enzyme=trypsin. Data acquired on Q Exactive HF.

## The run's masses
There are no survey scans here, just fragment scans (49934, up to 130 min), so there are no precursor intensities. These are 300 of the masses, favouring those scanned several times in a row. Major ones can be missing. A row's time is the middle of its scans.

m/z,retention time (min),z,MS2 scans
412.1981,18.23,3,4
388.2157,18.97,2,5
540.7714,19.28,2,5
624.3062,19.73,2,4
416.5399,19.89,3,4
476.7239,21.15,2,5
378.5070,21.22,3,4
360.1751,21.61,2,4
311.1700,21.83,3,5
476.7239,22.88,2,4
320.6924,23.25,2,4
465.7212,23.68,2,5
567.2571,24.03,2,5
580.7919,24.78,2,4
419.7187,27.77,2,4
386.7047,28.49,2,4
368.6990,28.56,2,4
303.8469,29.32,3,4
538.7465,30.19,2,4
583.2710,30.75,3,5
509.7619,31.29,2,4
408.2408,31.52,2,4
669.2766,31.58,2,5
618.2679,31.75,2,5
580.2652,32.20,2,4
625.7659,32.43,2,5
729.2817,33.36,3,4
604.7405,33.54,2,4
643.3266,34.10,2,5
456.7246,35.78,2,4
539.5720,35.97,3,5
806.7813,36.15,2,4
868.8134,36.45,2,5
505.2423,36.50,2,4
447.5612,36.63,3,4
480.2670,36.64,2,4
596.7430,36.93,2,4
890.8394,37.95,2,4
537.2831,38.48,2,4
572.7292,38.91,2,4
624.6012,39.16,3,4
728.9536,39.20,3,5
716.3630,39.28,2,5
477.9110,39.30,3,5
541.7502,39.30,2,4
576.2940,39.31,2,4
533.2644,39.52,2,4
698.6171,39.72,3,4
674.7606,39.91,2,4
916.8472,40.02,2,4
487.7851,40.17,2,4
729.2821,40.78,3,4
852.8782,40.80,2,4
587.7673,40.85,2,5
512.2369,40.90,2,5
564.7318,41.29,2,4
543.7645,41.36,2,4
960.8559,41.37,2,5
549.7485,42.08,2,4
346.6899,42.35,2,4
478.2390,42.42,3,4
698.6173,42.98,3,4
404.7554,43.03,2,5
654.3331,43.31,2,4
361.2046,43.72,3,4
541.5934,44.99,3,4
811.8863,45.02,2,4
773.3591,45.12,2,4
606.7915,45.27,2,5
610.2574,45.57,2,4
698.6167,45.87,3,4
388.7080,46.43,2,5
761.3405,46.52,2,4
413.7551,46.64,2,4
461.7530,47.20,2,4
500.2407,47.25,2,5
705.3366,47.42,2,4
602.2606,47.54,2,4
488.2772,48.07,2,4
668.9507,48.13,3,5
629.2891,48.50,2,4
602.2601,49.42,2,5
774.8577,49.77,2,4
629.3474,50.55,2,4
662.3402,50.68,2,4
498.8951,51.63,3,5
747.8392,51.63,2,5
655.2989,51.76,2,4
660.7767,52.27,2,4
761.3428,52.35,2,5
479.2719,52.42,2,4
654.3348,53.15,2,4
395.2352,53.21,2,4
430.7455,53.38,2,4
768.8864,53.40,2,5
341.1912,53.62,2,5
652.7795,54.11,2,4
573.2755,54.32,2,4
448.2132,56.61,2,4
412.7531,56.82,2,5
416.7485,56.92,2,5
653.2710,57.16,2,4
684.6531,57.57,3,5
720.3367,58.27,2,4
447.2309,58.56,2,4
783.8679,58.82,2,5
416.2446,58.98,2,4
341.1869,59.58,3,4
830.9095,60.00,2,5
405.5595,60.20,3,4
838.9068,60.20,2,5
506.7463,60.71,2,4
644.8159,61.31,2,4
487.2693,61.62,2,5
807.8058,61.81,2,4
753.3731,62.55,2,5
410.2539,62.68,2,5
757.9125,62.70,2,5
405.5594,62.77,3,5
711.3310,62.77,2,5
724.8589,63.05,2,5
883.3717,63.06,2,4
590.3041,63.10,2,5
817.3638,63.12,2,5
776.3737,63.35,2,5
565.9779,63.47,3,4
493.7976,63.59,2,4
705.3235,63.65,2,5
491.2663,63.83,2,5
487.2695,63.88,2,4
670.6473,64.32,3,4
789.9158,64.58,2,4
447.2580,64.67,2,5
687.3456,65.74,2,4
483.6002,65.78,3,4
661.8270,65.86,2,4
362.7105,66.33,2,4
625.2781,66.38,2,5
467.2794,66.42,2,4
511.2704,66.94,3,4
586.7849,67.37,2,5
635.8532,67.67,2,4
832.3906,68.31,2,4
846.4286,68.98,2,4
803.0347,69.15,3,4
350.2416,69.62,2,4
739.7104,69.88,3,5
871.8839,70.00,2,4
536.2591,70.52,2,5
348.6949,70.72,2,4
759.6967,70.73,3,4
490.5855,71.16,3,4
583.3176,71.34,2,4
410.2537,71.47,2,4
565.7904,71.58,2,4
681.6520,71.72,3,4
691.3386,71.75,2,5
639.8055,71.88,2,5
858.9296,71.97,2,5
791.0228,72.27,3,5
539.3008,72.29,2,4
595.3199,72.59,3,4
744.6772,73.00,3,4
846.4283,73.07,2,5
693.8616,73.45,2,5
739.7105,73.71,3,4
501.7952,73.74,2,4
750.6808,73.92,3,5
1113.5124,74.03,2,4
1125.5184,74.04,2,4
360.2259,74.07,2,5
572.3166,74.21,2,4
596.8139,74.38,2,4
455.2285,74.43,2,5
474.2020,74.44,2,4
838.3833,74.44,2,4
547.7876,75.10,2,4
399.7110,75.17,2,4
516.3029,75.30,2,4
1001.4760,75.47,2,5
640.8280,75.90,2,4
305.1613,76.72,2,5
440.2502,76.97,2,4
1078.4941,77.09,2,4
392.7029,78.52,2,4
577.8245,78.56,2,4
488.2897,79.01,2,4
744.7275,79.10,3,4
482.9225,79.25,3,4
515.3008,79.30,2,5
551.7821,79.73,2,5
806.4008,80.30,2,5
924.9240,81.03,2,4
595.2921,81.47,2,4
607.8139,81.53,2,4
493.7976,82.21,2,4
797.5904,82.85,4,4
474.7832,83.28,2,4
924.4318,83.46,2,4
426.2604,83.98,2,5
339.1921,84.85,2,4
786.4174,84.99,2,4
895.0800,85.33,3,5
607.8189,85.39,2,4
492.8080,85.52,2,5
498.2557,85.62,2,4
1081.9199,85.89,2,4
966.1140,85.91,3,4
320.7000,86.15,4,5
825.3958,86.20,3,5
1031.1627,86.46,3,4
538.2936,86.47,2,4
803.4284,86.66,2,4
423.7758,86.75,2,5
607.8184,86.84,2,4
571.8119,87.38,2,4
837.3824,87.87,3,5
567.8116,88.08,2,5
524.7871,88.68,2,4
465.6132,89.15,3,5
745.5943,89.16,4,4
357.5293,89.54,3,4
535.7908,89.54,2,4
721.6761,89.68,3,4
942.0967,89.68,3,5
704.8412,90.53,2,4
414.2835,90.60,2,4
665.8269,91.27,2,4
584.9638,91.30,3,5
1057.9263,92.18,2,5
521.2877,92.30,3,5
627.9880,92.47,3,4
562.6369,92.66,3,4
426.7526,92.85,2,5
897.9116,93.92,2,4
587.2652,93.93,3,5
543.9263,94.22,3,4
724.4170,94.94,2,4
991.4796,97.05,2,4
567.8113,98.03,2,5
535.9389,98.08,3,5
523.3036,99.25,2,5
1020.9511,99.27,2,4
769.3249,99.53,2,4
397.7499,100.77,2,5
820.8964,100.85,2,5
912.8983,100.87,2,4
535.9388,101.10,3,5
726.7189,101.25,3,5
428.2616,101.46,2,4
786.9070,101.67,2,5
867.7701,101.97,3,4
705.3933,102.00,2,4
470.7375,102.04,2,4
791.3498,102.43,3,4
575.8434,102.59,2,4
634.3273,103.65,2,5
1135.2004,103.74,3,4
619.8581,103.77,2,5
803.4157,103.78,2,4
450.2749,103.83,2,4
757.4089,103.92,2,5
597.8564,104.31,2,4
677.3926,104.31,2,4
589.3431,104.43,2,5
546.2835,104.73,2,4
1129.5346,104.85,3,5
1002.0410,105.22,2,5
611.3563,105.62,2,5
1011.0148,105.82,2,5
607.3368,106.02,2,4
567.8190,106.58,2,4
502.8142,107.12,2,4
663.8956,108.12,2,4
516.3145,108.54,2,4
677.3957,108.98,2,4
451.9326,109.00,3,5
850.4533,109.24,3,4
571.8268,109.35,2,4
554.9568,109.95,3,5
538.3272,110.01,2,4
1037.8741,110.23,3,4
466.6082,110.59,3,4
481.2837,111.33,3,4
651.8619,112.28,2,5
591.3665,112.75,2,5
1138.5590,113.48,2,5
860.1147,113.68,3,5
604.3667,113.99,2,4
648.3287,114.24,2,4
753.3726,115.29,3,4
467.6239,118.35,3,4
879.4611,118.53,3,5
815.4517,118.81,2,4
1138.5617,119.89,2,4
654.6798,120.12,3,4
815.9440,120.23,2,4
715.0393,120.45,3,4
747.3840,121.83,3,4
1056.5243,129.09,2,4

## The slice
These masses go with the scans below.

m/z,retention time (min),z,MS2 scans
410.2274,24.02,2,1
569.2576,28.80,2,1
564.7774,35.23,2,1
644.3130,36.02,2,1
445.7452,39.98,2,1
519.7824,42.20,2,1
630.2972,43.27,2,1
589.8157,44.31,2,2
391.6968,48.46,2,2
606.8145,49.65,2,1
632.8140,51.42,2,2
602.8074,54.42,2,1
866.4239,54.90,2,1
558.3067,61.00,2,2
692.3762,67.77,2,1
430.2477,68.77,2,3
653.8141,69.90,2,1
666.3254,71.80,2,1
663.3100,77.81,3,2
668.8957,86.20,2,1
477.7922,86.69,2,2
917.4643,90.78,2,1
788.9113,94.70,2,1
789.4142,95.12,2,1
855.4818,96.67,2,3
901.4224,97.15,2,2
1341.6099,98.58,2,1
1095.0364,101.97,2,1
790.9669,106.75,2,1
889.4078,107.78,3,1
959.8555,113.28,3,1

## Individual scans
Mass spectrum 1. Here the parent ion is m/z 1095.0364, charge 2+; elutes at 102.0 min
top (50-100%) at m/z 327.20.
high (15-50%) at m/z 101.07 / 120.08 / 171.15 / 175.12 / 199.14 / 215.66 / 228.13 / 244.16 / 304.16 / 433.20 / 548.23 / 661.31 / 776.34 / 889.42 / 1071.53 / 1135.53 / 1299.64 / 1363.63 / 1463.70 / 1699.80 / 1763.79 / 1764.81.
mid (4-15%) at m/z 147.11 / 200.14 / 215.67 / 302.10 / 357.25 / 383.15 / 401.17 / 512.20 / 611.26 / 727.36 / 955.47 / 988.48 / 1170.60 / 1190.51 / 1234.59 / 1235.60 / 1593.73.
Peptide candidates: {"VVQVGDEVEVM[Oxidation]VLDIDEER": "high, 99%"}
Ion assignments:
m/z 101.07: imm. Q
m/z 171.15: a2
m/z 175.12: y1
m/z 199.14: b2
m/z 200.14: internal VQ-28
m/z 228.13: internal VQ
m/z 302.10: internal GDE
m/z 304.16: y2
m/z 327.20: b3
m/z 401.17: internal VGDE
m/z 433.20: y3
m/z 548.23: y4
m/z 661.31: y5
m/z 727.36: b7
m/z 776.34: y6
m/z 889.42: y7
m/z 955.47: b9
m/z 988.48: y8
m/z 1071.53: y9-64
m/z 1135.53: y9
m/z 1170.60: y10-64
m/z 1234.59: y10
m/z 1235.60: y10 iso1
m/z 1299.64: y11-64
m/z 1363.63: y11
m/z 1699.80: y15-64
m/z 1763.79: y15

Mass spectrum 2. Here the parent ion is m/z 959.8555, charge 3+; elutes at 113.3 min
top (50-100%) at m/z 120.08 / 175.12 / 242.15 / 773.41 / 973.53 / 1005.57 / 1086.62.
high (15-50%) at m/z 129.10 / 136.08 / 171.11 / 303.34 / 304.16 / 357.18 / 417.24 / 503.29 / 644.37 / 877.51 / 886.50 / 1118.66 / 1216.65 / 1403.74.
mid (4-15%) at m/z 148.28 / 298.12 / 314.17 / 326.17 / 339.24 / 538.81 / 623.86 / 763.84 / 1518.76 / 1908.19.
Peptide candidates: {"AVAPLKPAADAIQLDSTELSIEQVLER": "high, 99%"}
Ion assignments:
m/z 171.11: b2
m/z 175.12: y1
m/z 242.15: b3
m/z 304.16: y2
m/z 339.24: internal PLK
m/z 357.18: internal QLD
m/z 417.24: y3
m/z 503.29: b11^2+
m/z 623.86: b13^2+
m/z 644.37: y5
m/z 773.41: y6
m/z 886.50: y7
m/z 973.53: y8
m/z 1005.57: b11
m/z 1086.62: y9
m/z 1118.66: b12
m/z 1403.74: y12
m/z 1518.76: y13

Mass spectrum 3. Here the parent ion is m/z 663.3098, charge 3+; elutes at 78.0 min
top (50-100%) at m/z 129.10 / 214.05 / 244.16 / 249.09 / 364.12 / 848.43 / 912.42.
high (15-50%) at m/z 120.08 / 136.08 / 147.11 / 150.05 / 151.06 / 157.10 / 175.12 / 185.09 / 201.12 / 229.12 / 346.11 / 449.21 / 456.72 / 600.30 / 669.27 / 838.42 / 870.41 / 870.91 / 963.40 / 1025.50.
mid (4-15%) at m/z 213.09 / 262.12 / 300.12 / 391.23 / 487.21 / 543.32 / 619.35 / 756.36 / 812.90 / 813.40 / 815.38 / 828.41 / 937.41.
Peptide candidates: {"TM[Oxidation]DIGGDKELPYM[Oxidation]NFPK": "high, 99%"}
Ion assignments:
m/z 120.08: imm. F
m/z 129.10: y1-18
m/z 136.08: imm. Y
m/z 147.11: y1
m/z 185.09: b2-64
m/z 201.12: internal DI-28
m/z 229.12: internal DI
m/z 244.16: y2
m/z 249.09: b2
m/z 262.12: internal NF
m/z 300.12: b3-64
m/z 346.11: b3-18
m/z 364.12: b3
m/z 391.23: y3
m/z 456.72: y7^2+
m/z 669.27: internal PYM[Oxidation]NF
m/z 756.36: y13^2+
m/z 812.90: y14^2+
m/z 813.40: y14^2+ iso1
m/z 815.38: y6
m/z 838.42: y15-64^2+
m/z 848.43: y7-64
m/z 870.41: y15^2+
m/z 870.91: y15^2+ iso1
m/z 912.42: y7
m/z 963.40: b9
m/z 1025.50: y8

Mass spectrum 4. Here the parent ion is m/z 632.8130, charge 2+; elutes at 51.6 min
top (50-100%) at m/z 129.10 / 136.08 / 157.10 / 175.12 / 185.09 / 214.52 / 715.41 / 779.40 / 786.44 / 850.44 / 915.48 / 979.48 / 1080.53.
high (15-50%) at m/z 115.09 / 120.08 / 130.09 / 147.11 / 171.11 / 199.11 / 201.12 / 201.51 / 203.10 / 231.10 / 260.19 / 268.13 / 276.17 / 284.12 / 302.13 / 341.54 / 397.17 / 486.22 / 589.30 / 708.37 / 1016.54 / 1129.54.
Peptide candidates: {"SPTEAATM[Oxidation]ALTR": "high, 99%"}
Ion assignments:
m/z 157.10: a2
m/z 171.11: internal PT-28
m/z 175.12: y1
m/z 185.09: b2
m/z 199.11: internal PT
m/z 203.10: internal TE-28
m/z 231.10: internal TE
m/z 268.13: b3-18
m/z 276.17: y2
m/z 284.12: internal TEA-18
m/z 302.13: internal TEA
m/z 397.17: b4-18
m/z 486.22: b5
m/z 589.30: y11^2+
m/z 708.37: y6
m/z 715.41: y7-64
m/z 779.40: y7
m/z 786.44: y8-64
m/z 850.44: y8
m/z 915.48: y9-64
m/z 979.48: y9
m/z 1016.54: y10-64
m/z 1080.53: y10

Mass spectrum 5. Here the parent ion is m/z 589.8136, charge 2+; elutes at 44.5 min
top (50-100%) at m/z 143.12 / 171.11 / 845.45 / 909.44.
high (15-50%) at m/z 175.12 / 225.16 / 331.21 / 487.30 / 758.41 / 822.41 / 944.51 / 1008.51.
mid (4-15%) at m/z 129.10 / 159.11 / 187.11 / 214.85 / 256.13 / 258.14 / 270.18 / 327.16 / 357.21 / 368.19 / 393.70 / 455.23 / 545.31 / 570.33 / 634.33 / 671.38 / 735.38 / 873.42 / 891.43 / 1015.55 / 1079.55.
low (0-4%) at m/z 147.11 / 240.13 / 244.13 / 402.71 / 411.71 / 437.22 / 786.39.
Peptide candidates: {"VAVSSTM[Oxidation]GVGVR": "high, 99%"}
Ion assignments:
m/z 143.12: a2
m/z 159.11: internal VS-28
m/z 171.11: b2
m/z 175.12: y1
m/z 187.11: internal VS
m/z 240.13: internal AVS-18
m/z 258.14: internal AVS
m/z 270.18: b3
m/z 331.21: y3
m/z 357.21: b4
m/z 368.19: y7^2+
m/z 402.71: y8-18^2+
m/z 411.71: y8^2+
m/z 455.23: y9^2+
m/z 487.30: y5
m/z 570.33: y6-64
m/z 634.33: y6
m/z 671.38: y7-64
m/z 735.38: y7
m/z 758.41: y8-64
m/z 822.41: y8
m/z 845.45: y9-64
m/z 891.43: y9-18
m/z 909.44: y9
m/z 944.51: y10-64
m/z 1008.51: y10
m/z 1015.55: y11-64
m/z 1079.55: y11

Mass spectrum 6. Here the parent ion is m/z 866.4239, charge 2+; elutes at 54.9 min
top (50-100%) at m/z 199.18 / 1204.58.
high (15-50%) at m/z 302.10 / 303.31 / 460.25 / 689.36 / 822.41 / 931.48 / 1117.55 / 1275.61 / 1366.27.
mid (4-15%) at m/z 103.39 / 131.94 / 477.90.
Peptide candidates: {"LIDDASGEELTQANQK": "fairly high, 90%"}
Ion assignments:
m/z 199.18: a2
m/z 302.10: internal DDA
m/z 460.25: y4
m/z 689.36: y6
m/z 931.48: y8
m/z 1117.55: y10
m/z 1204.58: y11
m/z 1275.61: y12

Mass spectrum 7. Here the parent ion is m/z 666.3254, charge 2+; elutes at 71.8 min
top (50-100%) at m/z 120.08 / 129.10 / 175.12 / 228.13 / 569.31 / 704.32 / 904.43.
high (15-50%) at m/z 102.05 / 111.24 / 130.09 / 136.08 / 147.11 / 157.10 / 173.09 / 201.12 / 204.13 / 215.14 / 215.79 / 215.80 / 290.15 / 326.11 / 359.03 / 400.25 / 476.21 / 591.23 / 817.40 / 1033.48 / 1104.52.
Peptide candidates: {"AGVAESLIDADDR": "high, 99%"}
Ion assignments:
m/z 102.05: imm. E
m/z 129.10: internal GV-28
m/z 157.10: internal GV
m/z 175.12: y1
m/z 201.12: internal SL
m/z 228.13: b3
m/z 290.15: y2
m/z 476.21: y4
m/z 591.23: y5
m/z 704.32: y6
m/z 817.40: y7
m/z 904.43: y8
m/z 1033.48: y9
m/z 1104.52: y10

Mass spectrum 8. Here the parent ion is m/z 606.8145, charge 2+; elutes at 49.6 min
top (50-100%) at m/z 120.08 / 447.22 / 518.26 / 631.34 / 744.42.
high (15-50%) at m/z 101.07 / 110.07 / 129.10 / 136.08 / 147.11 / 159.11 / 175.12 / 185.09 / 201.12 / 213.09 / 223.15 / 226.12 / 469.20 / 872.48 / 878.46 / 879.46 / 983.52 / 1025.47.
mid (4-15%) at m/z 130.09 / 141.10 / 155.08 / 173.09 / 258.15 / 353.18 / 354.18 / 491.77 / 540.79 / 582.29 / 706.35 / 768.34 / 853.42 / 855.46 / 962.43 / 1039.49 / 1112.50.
Peptide candidates: {"DPQQIIAGNEK": "high, 99%"}
Ion assignments:
m/z 101.07: imm. Q
m/z 129.10: y1-18
m/z 130.09: y1-17
m/z 147.11: y1
m/z 185.09: a2
m/z 213.09: b2
m/z 226.12: internal PQ
m/z 258.15: y2-18
m/z 354.18: internal PQQ
m/z 447.22: y4
m/z 469.20: b4
m/z 491.77: y9-18^2+
m/z 518.26: y5
m/z 540.79: y10-17^2+
m/z 582.29: b5
m/z 631.34: y6
m/z 744.42: y7
m/z 855.46: y8-17
m/z 872.48: y8
m/z 983.52: y9-17

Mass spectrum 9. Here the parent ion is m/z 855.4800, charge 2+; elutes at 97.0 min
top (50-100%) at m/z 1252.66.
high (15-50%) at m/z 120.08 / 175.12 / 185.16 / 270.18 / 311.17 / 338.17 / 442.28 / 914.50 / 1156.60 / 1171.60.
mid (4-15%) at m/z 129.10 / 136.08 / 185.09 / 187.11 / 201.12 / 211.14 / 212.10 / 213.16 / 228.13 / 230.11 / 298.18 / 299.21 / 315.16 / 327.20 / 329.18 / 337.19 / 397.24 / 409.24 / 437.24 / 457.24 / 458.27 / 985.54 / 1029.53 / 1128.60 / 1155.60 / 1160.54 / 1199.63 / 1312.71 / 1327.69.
Peptide candidates: {"SPLVIAVSSGGDAPVLAR via the M+1 peak": "fairly high, 90%"}
Ion assignments:
m/z 175.12: y1
m/z 185.09: b2
m/z 270.18: a3
m/z 298.18: b3
m/z 397.24: b4
m/z 1029.53: y11
m/z 1128.60: y12
m/z 1199.63: y13
m/z 1312.71: y14

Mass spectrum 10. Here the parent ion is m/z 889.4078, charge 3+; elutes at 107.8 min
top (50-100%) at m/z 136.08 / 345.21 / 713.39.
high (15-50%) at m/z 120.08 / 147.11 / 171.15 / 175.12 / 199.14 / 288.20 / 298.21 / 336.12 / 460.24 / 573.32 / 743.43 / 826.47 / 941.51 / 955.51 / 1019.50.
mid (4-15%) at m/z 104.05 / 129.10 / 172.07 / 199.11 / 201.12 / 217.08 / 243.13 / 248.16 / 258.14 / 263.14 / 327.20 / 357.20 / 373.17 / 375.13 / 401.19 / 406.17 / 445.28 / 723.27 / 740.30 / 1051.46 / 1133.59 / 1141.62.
Peptide candidates: {"GNYGYNAATGVYGDMIEM[Oxidation]GILDPTK": "fairly high, 90%"}
Ion assignments:
m/z 104.05: imm. M
m/z 129.10: y1-18
m/z 136.08: imm. Y
m/z 147.11: y1
m/z 172.07: b2
m/z 199.11: internal PT
m/z 243.13: internal IE
m/z 248.16: y2
m/z 258.14: internal TGV
m/z 263.14: internal VY
m/z 327.20: y3-18
m/z 336.12: internal YGD
m/z 345.21: y3
m/z 375.13: b4-17
m/z 406.17: internal GYNA
m/z 460.24: y4
m/z 573.32: y5
m/z 723.27: b7-17
m/z 740.30: b7
m/z 743.43: y7
m/z 826.47: y8-64
m/z 955.51: y9-64
m/z 1019.50: y9

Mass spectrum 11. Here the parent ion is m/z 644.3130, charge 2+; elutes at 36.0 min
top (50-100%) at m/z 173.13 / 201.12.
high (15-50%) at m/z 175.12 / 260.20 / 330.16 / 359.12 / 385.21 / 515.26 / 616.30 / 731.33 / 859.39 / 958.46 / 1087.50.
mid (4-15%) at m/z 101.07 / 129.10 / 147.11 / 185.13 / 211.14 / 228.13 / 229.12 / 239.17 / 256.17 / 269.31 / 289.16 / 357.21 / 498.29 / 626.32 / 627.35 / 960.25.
Peptide candidates: {"TVEVQDTPENR": "high, 99%"}
Ion assignments:
m/z 101.07: imm. Q
m/z 173.13: a2
m/z 175.12: y1
m/z 201.12: b2
m/z 228.13: internal VQ
m/z 229.12: internal VE
m/z 289.16: y2
m/z 330.16: b3
m/z 515.26: y4
m/z 616.30: y5
m/z 731.33: y6
m/z 859.39: y7
m/z 958.46: y8
m/z 1087.50: y9

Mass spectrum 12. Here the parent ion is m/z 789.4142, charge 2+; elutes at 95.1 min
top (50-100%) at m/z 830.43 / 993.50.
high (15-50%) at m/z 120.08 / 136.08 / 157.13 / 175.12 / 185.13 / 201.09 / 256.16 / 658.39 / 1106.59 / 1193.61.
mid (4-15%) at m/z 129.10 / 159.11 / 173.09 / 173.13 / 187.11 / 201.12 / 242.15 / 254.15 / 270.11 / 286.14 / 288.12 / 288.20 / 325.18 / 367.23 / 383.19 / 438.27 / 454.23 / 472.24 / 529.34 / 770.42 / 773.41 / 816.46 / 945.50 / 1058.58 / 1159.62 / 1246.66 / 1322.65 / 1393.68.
Peptide candidates: {"SAATSTIESVLVENR via the M+1 peak": "fairly high, 90%"}
Ion assignments:
m/z 175.12: y1
m/z 816.46: y7
m/z 945.50: y8
m/z 1058.58: y9
m/z 1159.62: b12
m/z 1246.66: y11

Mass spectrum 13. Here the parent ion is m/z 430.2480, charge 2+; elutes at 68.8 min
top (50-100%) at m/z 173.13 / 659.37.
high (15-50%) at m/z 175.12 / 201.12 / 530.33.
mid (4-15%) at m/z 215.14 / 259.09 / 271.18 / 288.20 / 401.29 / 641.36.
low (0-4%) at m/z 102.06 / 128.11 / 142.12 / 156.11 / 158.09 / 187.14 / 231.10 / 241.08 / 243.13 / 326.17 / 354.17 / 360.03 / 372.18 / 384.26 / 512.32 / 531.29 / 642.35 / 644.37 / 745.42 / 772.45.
Peptide candidates: {"SLEEIIR": "high, 99%"}
Ion assignments:
m/z 102.06: imm. E
m/z 158.09: y1-17
m/z 173.13: a2
m/z 175.12: y1
m/z 201.12: b2
m/z 215.14: internal LE-28
m/z 231.10: internal EE-28
m/z 241.08: internal EE-18
m/z 243.13: internal LE
m/z 259.09: internal EE
m/z 271.18: y2-17
m/z 288.20: y2
m/z 354.17: internal LEE-18
m/z 372.18: internal LEE
m/z 384.26: y3-17
m/z 401.29: y3
m/z 512.32: y4-18
m/z 530.33: y4
m/z 641.36: y5-18
m/z 659.37: y5
m/z 772.45: y6

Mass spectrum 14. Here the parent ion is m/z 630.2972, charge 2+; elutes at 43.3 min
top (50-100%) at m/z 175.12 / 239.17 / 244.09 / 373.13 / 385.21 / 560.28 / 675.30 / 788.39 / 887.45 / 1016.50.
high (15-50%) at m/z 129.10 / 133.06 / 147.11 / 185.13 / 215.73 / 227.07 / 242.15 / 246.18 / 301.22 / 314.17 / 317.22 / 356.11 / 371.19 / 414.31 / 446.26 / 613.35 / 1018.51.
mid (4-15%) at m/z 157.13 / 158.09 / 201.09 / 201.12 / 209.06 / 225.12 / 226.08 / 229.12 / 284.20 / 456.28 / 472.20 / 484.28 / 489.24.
Peptide candidates: {"DQEVIDAANER": "high, 99%"}
Ion assignments:
m/z 158.09: y1-17
m/z 175.12: y1
m/z 201.12: internal EV-28
m/z 226.08: b2-18
m/z 227.07: b2-17
m/z 229.12: internal EV
m/z 244.09: b2
m/z 356.11: b3-17
m/z 371.19: internal IDAA
m/z 373.13: b3
m/z 472.20: b4
m/z 489.24: y4
m/z 560.28: y5
m/z 675.30: y6
m/z 788.39: y7
m/z 887.45: y8
m/z 1016.50: y9

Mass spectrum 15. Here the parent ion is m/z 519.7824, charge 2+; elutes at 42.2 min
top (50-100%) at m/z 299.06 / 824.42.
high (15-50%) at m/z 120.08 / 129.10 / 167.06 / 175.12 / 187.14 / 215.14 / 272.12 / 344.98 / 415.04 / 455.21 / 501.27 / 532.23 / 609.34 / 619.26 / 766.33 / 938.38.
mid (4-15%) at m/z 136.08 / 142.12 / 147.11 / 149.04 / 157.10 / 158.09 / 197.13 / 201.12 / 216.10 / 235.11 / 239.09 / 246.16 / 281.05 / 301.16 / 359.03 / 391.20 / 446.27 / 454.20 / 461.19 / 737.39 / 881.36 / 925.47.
Peptide candidates: {"LTSQYTVAR": "high, 99%"}
Ion assignments:
m/z 136.08: imm. Y
m/z 158.09: y1-17
m/z 175.12: y1
m/z 187.14: a2
m/z 197.13: b2-18
m/z 215.14: b2
m/z 246.16: y2
m/z 446.27: y4
m/z 609.34: y5
m/z 737.39: y6
m/z 824.42: y7
m/z 925.47: y8

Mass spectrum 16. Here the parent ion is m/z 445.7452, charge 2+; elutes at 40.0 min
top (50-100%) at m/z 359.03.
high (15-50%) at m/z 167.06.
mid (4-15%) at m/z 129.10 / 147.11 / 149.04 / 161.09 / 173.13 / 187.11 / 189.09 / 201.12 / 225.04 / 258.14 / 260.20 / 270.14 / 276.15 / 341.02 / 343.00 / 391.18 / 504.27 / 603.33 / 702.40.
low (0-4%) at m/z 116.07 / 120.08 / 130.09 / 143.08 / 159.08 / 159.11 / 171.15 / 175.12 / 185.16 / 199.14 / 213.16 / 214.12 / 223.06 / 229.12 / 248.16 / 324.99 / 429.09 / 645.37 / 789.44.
Peptide candidates: {"TSVVIDEK": "high, 99%"}
Ion assignments:
m/z 129.10: y1-18
m/z 130.09: y1-17
m/z 147.11: y1
m/z 161.09: a2
m/z 189.09: b2
m/z 258.14: y2-18
m/z 270.14: b3-18
m/z 276.15: y2
m/z 391.18: y3
m/z 504.27: y4
m/z 603.33: y5
m/z 702.40: y6
m/z 789.44: y7

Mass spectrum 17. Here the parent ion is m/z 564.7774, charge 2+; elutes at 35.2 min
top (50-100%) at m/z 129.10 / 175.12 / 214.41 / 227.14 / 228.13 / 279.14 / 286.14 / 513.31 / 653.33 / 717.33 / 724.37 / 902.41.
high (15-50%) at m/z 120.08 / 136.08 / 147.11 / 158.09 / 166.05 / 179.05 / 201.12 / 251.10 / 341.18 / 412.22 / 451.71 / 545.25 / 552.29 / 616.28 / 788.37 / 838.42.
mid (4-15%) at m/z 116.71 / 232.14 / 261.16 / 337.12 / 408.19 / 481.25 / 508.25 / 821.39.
Peptide candidates: {"[Acetyl]-AINATAHM[Oxidation]GGK": "high, 99%"}
Ion assignments:
m/z 129.10: y1-18
m/z 147.11: y1
m/z 227.14: b2
m/z 261.16: y3
m/z 341.18: b3
m/z 408.19: y4
m/z 412.22: b4
m/z 451.71: y9^2+
m/z 481.25: y5-64
m/z 508.25: y10^2+
m/z 545.25: y5
m/z 552.29: y6-64
m/z 616.28: y6
m/z 653.33: y7-64
m/z 717.33: y7
m/z 724.37: y8-64
m/z 788.37: y8
m/z 838.42: y9-64
m/z 902.41: y9

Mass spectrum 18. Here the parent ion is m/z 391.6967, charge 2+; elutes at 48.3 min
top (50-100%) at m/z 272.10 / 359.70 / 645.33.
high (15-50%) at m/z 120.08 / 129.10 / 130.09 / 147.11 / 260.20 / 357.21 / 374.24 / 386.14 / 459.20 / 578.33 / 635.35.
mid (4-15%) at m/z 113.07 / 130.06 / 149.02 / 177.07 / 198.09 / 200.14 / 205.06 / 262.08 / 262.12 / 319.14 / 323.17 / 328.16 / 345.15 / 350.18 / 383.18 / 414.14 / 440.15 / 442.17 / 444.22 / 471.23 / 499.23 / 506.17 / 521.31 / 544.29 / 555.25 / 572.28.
Peptide candidates: {"M[Oxidation]GGFNLK": "high, 99%"}
Ion assignments:
m/z 120.08: imm. F
m/z 129.10: y1-18
m/z 130.09: y1-17
m/z 147.11: y1
m/z 177.07: a2
m/z 198.09: b3-64
m/z 205.06: b2
m/z 260.20: y2
m/z 262.08: b3
m/z 262.12: internal GGF
m/z 319.14: internal GFN
m/z 345.15: b4-64
m/z 357.21: y3-17
m/z 359.70: precursor-64^2+
m/z 374.24: y3
m/z 383.18: precursor-17^2+
m/z 459.20: b5-64
m/z 506.17: b5-17
m/z 521.31: y4
m/z 572.28: b6-64
m/z 578.33: y5
m/z 635.35: y6

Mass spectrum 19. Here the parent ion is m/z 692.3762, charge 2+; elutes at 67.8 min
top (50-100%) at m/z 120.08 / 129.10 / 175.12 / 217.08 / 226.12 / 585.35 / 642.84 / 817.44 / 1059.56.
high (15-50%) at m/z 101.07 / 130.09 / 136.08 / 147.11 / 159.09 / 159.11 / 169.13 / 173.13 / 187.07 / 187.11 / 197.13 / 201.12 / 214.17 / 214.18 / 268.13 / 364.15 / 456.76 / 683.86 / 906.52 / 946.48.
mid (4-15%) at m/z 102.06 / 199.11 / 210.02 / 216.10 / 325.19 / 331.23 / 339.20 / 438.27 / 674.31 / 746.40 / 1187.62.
Peptide candidates: {"VPQLEASEAQLAK": "high, 99%"}
Ion assignments:
m/z 101.07: imm. Q
m/z 102.06: imm. E
m/z 129.10: y1-18
m/z 130.09: y1-17
m/z 147.11: y1
m/z 169.13: a2
m/z 197.13: b2
m/z 201.12: y2-17
m/z 325.19: b3
m/z 331.23: y3
m/z 339.20: internal PQL
m/z 438.27: b4
m/z 642.84: y12^2+
m/z 683.86: precursor-17^2+
m/z 746.40: y7
m/z 817.44: y8
m/z 946.48: y9
m/z 1059.56: y10
m/z 1187.62: y11

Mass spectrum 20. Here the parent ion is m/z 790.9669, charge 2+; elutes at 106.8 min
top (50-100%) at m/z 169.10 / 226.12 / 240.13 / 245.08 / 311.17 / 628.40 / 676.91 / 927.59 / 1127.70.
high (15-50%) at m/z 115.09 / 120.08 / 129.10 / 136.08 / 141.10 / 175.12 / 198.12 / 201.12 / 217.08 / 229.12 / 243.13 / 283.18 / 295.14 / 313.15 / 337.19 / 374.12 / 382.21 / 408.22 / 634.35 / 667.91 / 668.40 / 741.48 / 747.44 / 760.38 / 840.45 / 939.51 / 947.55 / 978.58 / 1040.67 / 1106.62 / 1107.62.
Peptide candidates: {"DIPQSISVIPATVLK": "fairly high, 90%"}
Ion assignments:
m/z 129.10: y1-18
m/z 201.12: a2
m/z 229.12: b2
m/z 295.14: internal PQS-18
m/z 313.15: internal PQS
m/z 628.40: y6
m/z 667.91: y13-18^2+
m/z 668.40: y13-17^2+
m/z 676.91: y13^2+
m/z 741.48: y7
m/z 840.45: b8
m/z 927.59: y9
m/z 1040.67: y10
m/z 1127.70: y11

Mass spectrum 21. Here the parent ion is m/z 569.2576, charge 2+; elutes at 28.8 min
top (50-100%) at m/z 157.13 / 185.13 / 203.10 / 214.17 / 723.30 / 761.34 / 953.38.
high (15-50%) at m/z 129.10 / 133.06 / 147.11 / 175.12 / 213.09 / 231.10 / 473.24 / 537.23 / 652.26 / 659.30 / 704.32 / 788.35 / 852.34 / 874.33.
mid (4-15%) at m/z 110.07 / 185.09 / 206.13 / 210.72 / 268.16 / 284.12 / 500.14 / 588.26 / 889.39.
Peptide candidates: {"ALTEADGDM[Oxidation]AK": "high, 99%"}
Ion assignments:
m/z 129.10: y1-18
m/z 147.11: y1
m/z 157.13: a2
m/z 185.13: b2
m/z 203.10: internal TE-28
m/z 213.09: internal TE-18
m/z 231.10: internal TE
m/z 268.16: b3-18
m/z 473.24: y5-64
m/z 537.23: y5
m/z 588.26: y6-64
m/z 652.26: y6
m/z 659.30: y7-64
m/z 723.30: y7
m/z 852.34: y8
m/z 889.39: y9-64
m/z 953.38: y9

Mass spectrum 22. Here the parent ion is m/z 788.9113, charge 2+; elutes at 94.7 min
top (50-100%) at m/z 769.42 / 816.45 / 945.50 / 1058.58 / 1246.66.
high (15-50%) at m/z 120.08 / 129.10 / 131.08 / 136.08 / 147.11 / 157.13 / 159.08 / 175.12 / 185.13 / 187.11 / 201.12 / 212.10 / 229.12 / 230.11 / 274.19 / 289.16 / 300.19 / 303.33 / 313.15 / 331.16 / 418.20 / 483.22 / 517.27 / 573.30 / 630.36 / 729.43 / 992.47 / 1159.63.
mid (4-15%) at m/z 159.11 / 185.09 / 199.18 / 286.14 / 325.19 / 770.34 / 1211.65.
Peptide candidates: {"SAATSTIESVLVENR": "high, 99%"}
Ion assignments:
m/z 131.08: a2
m/z 159.08: b2
m/z 159.11: internal SV-28
m/z 175.12: y1
m/z 187.11: internal SV
m/z 201.12: internal VE-28
m/z 212.10: b3-18
m/z 229.12: internal VE
m/z 230.11: b3
m/z 289.16: y2
m/z 300.19: internal SVL
m/z 313.15: b4-18
m/z 331.16: b4
m/z 418.20: y3
m/z 517.27: y4
m/z 630.36: y5
m/z 729.43: y6
m/z 816.45: y7
m/z 945.50: y8
m/z 1058.58: y9
m/z 1159.63: b12
m/z 1246.66: y11

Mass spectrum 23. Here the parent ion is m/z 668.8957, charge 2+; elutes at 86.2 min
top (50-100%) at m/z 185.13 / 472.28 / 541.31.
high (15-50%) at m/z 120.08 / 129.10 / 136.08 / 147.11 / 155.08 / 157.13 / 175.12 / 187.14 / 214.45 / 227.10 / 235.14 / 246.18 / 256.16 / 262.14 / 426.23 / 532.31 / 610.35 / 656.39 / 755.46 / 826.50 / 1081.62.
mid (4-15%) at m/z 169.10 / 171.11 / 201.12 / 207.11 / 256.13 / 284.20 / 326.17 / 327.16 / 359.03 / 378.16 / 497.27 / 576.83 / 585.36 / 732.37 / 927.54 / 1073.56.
Peptide candidates: {"IAAPGTAVALPEVK": "high, 99%"}
Ion assignments:
m/z 129.10: y1-18
m/z 147.11: y1
m/z 155.08: internal PG
m/z 157.13: a2
m/z 169.10: internal AP
m/z 171.11: internal AV
m/z 185.13: b2
m/z 227.10: internal PE
m/z 246.18: y2
m/z 256.13: internal PGT
m/z 256.16: b3
m/z 284.20: internal VAL
m/z 326.17: internal PEV
m/z 327.16: internal APGT
m/z 426.23: internal PGTAV
m/z 472.28: y4
m/z 497.27: internal PGTAVA
m/z 532.31: y11-18^2+
m/z 541.31: y11^2+
m/z 576.83: y12^2+
m/z 585.36: y5
m/z 656.39: y6
m/z 755.46: y7
m/z 826.50: y8
m/z 927.54: y9
m/z 1081.62: y11

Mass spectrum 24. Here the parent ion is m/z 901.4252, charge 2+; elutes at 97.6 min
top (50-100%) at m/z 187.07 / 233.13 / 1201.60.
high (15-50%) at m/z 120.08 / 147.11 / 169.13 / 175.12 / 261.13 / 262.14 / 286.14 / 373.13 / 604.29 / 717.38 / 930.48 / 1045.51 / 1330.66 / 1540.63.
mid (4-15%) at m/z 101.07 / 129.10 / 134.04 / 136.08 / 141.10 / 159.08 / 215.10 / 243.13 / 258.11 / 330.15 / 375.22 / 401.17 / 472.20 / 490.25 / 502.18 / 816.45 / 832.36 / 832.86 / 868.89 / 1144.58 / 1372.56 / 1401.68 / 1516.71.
Peptide candidates: {"GEVDAEGVDNVINN[Deamidated]LDK": "fairly high, 95%"}
Ion assignments:
m/z 129.10: y1-18
m/z 147.11: y1
m/z 159.08: a2
m/z 187.07: b2
m/z 215.10: internal VD
m/z 258.11: internal AEG
m/z 262.14: y2
m/z 286.14: b3
m/z 373.13: internal DAEG
m/z 375.22: y3
m/z 401.17: b4
m/z 472.20: b5
m/z 490.25: y4
m/z 604.29: y5
m/z 717.38: y6
m/z 816.45: y7
m/z 930.48: y8
m/z 1045.51: y9
m/z 1144.58: y10
m/z 1201.60: y11
m/z 1330.66: y12
m/z 1401.68: y13
m/z 1516.71: y14

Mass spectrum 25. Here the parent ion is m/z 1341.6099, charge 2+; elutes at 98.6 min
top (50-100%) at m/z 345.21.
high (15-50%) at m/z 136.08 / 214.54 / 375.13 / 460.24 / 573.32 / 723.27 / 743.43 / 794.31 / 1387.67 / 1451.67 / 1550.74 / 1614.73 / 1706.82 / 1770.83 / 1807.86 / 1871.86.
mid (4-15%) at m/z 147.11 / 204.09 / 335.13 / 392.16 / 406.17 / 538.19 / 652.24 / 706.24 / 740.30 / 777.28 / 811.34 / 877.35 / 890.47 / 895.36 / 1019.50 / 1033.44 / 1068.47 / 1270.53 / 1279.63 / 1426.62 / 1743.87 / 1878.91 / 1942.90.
Compared with scan 10, the neutral mass is about 16.00 Da heavier. Shared peaks include scan 10's b7, y1, y3, y4, y5, y7 and y9.
Peptide candidates: {"GNYGYNAATGVYGDM[Oxidation]IEM[Oxidation]GILDPTK": "high, 99%"}
Ion assignments:
m/z 136.08: imm. Y
m/z 147.11: y1
m/z 335.13: b3
m/z 345.21: y3
m/z 375.13: b4-17
m/z 392.16: b4
m/z 406.17: internal GYNA
m/z 460.24: y4
m/z 538.19: b5-17
m/z 573.32: y5
m/z 652.24: b6-17
m/z 723.27: b7-17
m/z 740.30: b7
m/z 743.43: y7
m/z 794.31: b8-17
m/z 811.34: b8
m/z 890.47: y8
m/z 895.36: b9-17
m/z 1019.50: y9
m/z 1068.47: b11
m/z 1279.63: y11
m/z 1387.67: y13-64
m/z 1451.67: y13
m/z 1550.74: y14-64
m/z 1614.73: y14
m/z 1706.82: y16-64
m/z 1770.83: y16
m/z 1807.86: y17-64
m/z 1871.86: y17
m/z 1878.91: y18-64
m/z 1942.90: y18

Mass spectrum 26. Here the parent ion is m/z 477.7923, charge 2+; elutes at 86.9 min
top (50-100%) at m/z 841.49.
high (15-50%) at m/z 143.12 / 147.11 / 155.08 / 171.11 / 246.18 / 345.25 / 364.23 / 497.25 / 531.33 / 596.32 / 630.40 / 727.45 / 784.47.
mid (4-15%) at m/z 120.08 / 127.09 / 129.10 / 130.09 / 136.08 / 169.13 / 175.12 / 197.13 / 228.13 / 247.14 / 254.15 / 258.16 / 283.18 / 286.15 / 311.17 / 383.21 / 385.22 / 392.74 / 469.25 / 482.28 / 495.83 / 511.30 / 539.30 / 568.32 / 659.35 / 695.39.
Peptide candidates: {"LGGPVWVVK": "high, 99%"}
Ion assignments:
m/z 127.09: internal GP-28
m/z 129.10: y1-18
m/z 130.09: y1-17
m/z 143.12: a2
m/z 147.11: y1
m/z 155.08: internal GP
m/z 169.13: internal PV-28
m/z 171.11: b2
m/z 197.13: internal PV
m/z 228.13: b3
m/z 246.18: y2
m/z 254.15: internal GPV
m/z 258.16: internal VW-28
m/z 286.15: internal VW
m/z 311.17: internal GGPV
m/z 345.25: y3
m/z 364.23: y6^2+
m/z 383.21: internal PVW
m/z 385.22: internal VWV
m/z 392.74: y7^2+
m/z 482.28: internal PVWV
m/z 531.33: y4
m/z 630.40: y5
m/z 727.45: y6
m/z 784.47: y7
m/z 841.49: y8

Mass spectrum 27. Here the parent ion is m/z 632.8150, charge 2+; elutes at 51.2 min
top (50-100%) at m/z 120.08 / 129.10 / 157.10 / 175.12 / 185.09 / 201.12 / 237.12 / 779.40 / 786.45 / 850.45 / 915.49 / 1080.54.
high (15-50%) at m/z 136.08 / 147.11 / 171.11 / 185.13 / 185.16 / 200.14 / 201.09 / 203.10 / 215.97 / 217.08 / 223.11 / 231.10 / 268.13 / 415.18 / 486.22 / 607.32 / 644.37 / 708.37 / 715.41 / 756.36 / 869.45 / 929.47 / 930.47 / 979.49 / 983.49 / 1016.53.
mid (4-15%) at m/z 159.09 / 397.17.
Same precursor as scan 4 and at about the same time. Shared peaks include that scan's b2, b5, y1, y6, y7, y8, y9 and y10.
Peptide candidates: {"SPTEAATM[Oxidation]ALTR": "high, 99%"}
Ion assignments:
m/z 157.10: a2
m/z 175.12: y1
m/z 185.09: b2
m/z 185.13: internal AL
m/z 201.09: internal EA
m/z 203.10: internal TE-28
m/z 231.10: internal TE
m/z 268.13: b3-18
m/z 397.17: b4-18
m/z 415.18: b4
m/z 486.22: b5
m/z 607.32: y5
m/z 644.37: y6-64
m/z 708.37: y6
m/z 715.41: y7-64
m/z 779.40: y7
m/z 786.45: y8-64
m/z 850.45: y8
m/z 915.49: y9-64
m/z 979.49: y9
m/z 1016.53: y10-64
m/z 1080.54: y10

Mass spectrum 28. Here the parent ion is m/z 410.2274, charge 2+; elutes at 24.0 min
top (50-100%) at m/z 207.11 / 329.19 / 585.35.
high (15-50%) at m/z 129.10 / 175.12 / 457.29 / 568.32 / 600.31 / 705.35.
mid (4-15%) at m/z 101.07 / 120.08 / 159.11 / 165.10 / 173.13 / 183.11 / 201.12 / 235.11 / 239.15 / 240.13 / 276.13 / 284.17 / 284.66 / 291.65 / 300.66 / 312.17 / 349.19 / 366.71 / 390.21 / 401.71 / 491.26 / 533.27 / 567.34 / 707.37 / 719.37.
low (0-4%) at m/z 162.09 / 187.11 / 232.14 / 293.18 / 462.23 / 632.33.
Peptide candidates: {"SFQKPGR": "high, 99%"}
Ion assignments:
m/z 101.07: imm. Q
m/z 120.08: imm. F
m/z 175.12: y1
m/z 207.11: a2
m/z 232.14: y2
m/z 235.11: b2
m/z 276.13: internal FQ
m/z 284.66: y5-17^2+
m/z 293.18: y5^2+
m/z 312.17: y3-17
m/z 329.19: y3
m/z 366.71: y6^2+
m/z 401.71: precursor-17^2+
m/z 457.29: y4
m/z 491.26: b4
m/z 568.32: y5-17
m/z 585.35: y5

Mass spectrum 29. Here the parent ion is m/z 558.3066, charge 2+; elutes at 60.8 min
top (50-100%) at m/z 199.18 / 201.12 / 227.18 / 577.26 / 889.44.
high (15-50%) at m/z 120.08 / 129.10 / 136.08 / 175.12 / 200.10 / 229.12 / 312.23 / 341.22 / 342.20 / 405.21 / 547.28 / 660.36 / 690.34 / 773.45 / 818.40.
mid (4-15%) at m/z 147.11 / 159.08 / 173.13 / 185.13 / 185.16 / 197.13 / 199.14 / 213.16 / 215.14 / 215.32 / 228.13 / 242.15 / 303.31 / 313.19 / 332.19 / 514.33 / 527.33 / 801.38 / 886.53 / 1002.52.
Peptide candidates: {"LLAQLGDTER": "high, 99%"}
Ion assignments:
m/z 175.12: y1
m/z 185.13: internal LA
m/z 199.18: a2
m/z 200.10: internal AQ
m/z 227.18: b2
m/z 242.15: internal QL
m/z 313.19: internal LAQ
m/z 405.21: y3
m/z 577.26: y5
m/z 690.34: y6
m/z 801.38: y7-17
m/z 818.40: y7
m/z 889.44: y8
m/z 1002.52: y9
Further peaks fit a co-eluting peptide: DILLISQNAK (2+, m/z 557.83): y1 147.11, b2 229.12, y3 332.19, b3 342.20, y5 547.28, y6 660.36, y7 773.45, y8 886.53

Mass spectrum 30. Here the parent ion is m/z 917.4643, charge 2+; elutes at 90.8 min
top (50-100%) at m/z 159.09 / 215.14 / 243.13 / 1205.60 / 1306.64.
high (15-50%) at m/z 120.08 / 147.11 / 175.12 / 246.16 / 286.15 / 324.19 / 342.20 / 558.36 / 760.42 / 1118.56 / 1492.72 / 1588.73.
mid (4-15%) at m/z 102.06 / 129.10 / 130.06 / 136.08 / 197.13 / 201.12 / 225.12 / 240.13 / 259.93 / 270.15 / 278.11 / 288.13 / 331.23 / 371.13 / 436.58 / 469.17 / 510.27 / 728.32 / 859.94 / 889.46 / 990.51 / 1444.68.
Peptide candidates: {"EIVWTSGATESDNLAIK": "high, 99%"}
Ion assignments:
m/z 102.06: a1
m/z 129.10: y1-18
m/z 147.11: y1
m/z 159.09: imm. W
m/z 215.14: a2
m/z 225.12: b2-18
m/z 243.13: b2
m/z 286.15: internal VW
m/z 288.13: internal WT
m/z 324.19: b3-18
m/z 331.23: y3
m/z 342.20: b3
m/z 510.27: b4-18
m/z 558.36: y5
m/z 760.42: y7
m/z 889.46: y8
m/z 990.51: y9
m/z 1118.56: y11
m/z 1205.60: y12
m/z 1306.64: y13
m/z 1492.72: y14

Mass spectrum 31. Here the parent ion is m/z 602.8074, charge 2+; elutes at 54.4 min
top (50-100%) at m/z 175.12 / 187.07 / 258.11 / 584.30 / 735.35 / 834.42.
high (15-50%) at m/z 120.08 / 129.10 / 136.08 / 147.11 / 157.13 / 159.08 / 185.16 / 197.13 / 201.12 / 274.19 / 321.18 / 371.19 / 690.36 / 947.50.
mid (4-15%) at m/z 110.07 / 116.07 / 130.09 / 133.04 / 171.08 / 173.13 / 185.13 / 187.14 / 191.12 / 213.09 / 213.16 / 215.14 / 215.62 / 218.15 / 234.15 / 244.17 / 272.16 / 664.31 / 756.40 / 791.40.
Peptide candidates: {"DAALVADEVSSK": "high, 99%"}
Ion assignments:
m/z 129.10: y1-18
m/z 130.09: y1-17
m/z 147.11: y1
m/z 157.13: internal AL-28
m/z 159.08: a2
m/z 185.13: internal AL
m/z 185.16: internal LV-28
m/z 187.07: b2
m/z 213.16: internal LV
m/z 234.15: y2
m/z 258.11: b3
m/z 321.18: y3
m/z 371.19: b4
m/z 664.31: y6
m/z 735.35: y7
m/z 834.42: y8
m/z 947.50: y9

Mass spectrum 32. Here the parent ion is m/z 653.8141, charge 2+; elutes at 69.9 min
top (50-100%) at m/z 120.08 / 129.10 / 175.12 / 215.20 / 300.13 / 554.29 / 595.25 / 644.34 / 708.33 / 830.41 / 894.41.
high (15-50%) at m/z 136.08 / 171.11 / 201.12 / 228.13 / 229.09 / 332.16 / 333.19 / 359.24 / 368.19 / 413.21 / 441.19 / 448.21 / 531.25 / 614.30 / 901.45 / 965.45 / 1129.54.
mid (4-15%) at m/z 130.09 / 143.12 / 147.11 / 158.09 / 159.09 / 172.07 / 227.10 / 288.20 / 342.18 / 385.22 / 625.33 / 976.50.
Peptide candidates: {"IGGNAWLM[Oxidation]DSAR": "high, 99%"}
Ion assignments:
m/z 143.12: a2
m/z 158.09: y1-17
m/z 159.09: imm. W
m/z 171.11: b2
m/z 172.07: internal GN
m/z 175.12: y1
m/z 228.13: b3
m/z 229.09: internal GGN
m/z 300.13: internal GGNA
m/z 333.19: y3
m/z 342.18: b4
m/z 385.22: a5
m/z 413.21: b5
m/z 448.21: y4
m/z 531.25: y5-64
m/z 595.25: y5
m/z 644.34: y6-64
m/z 708.33: y6
m/z 830.41: y7-64
m/z 894.41: y7
m/z 901.45: y8-64
m/z 965.45: y8
m/z 1129.54: y11-64

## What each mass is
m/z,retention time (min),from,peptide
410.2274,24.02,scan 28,SFQKPGR
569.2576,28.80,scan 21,ALTEADGDM[Oxidation]AK
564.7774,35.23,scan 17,[Acetyl]-AINATAHM[Oxidation]GGK
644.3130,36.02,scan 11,TVEVQDTPENR
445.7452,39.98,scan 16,TSVVIDEK
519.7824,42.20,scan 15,LTSQYTVAR
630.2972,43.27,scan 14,DQEVIDAANER
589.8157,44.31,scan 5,VAVSSTM[Oxidation]GVGVR
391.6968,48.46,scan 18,M[Oxidation]GGFNLK
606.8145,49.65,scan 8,DPQQIIAGNEK
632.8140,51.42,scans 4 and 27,SPTEAATM[Oxidation]ALTR
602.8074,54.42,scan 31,DAALVADEVSSK
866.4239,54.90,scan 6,LIDDASGEELTQANQK
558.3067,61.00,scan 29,LLAQLGDTER
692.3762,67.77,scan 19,VPQLEASEAQLAK
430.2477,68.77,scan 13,SLEEIIR
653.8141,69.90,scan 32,IGGNAWLM[Oxidation]DSAR
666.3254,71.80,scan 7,AGVAESLIDADDR
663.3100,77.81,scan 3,TM[Oxidation]DIGGDKELPYM[Oxidation]NFPK
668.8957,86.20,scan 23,IAAPGTAVALPEVK
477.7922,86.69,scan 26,LGGPVWVVK
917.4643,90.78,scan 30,EIVWTSGATESDNLAIK
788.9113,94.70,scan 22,SAATSTIESVLVENR
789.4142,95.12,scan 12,SAATSTIESVLVENR via the M+1 peak
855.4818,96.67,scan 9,SPLVIAVSSGGDAPVLAR via the M+1 peak
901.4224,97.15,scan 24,GEVDAEGVDNVINN[Deamidated]LDK
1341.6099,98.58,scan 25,GNYGYNAATGVYGDM[Oxidation]IEM[Oxidation]GILDPTK
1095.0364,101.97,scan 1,VVQVGDEVEVM[Oxidation]VLDIDEER
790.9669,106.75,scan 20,DIPQSISVIPATVLK
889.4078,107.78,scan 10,GNYGYNAATGVYGDMIEM[Oxidation]GILDPTK
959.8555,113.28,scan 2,AVAPLKPAADAIQLDSTELSIEQVLER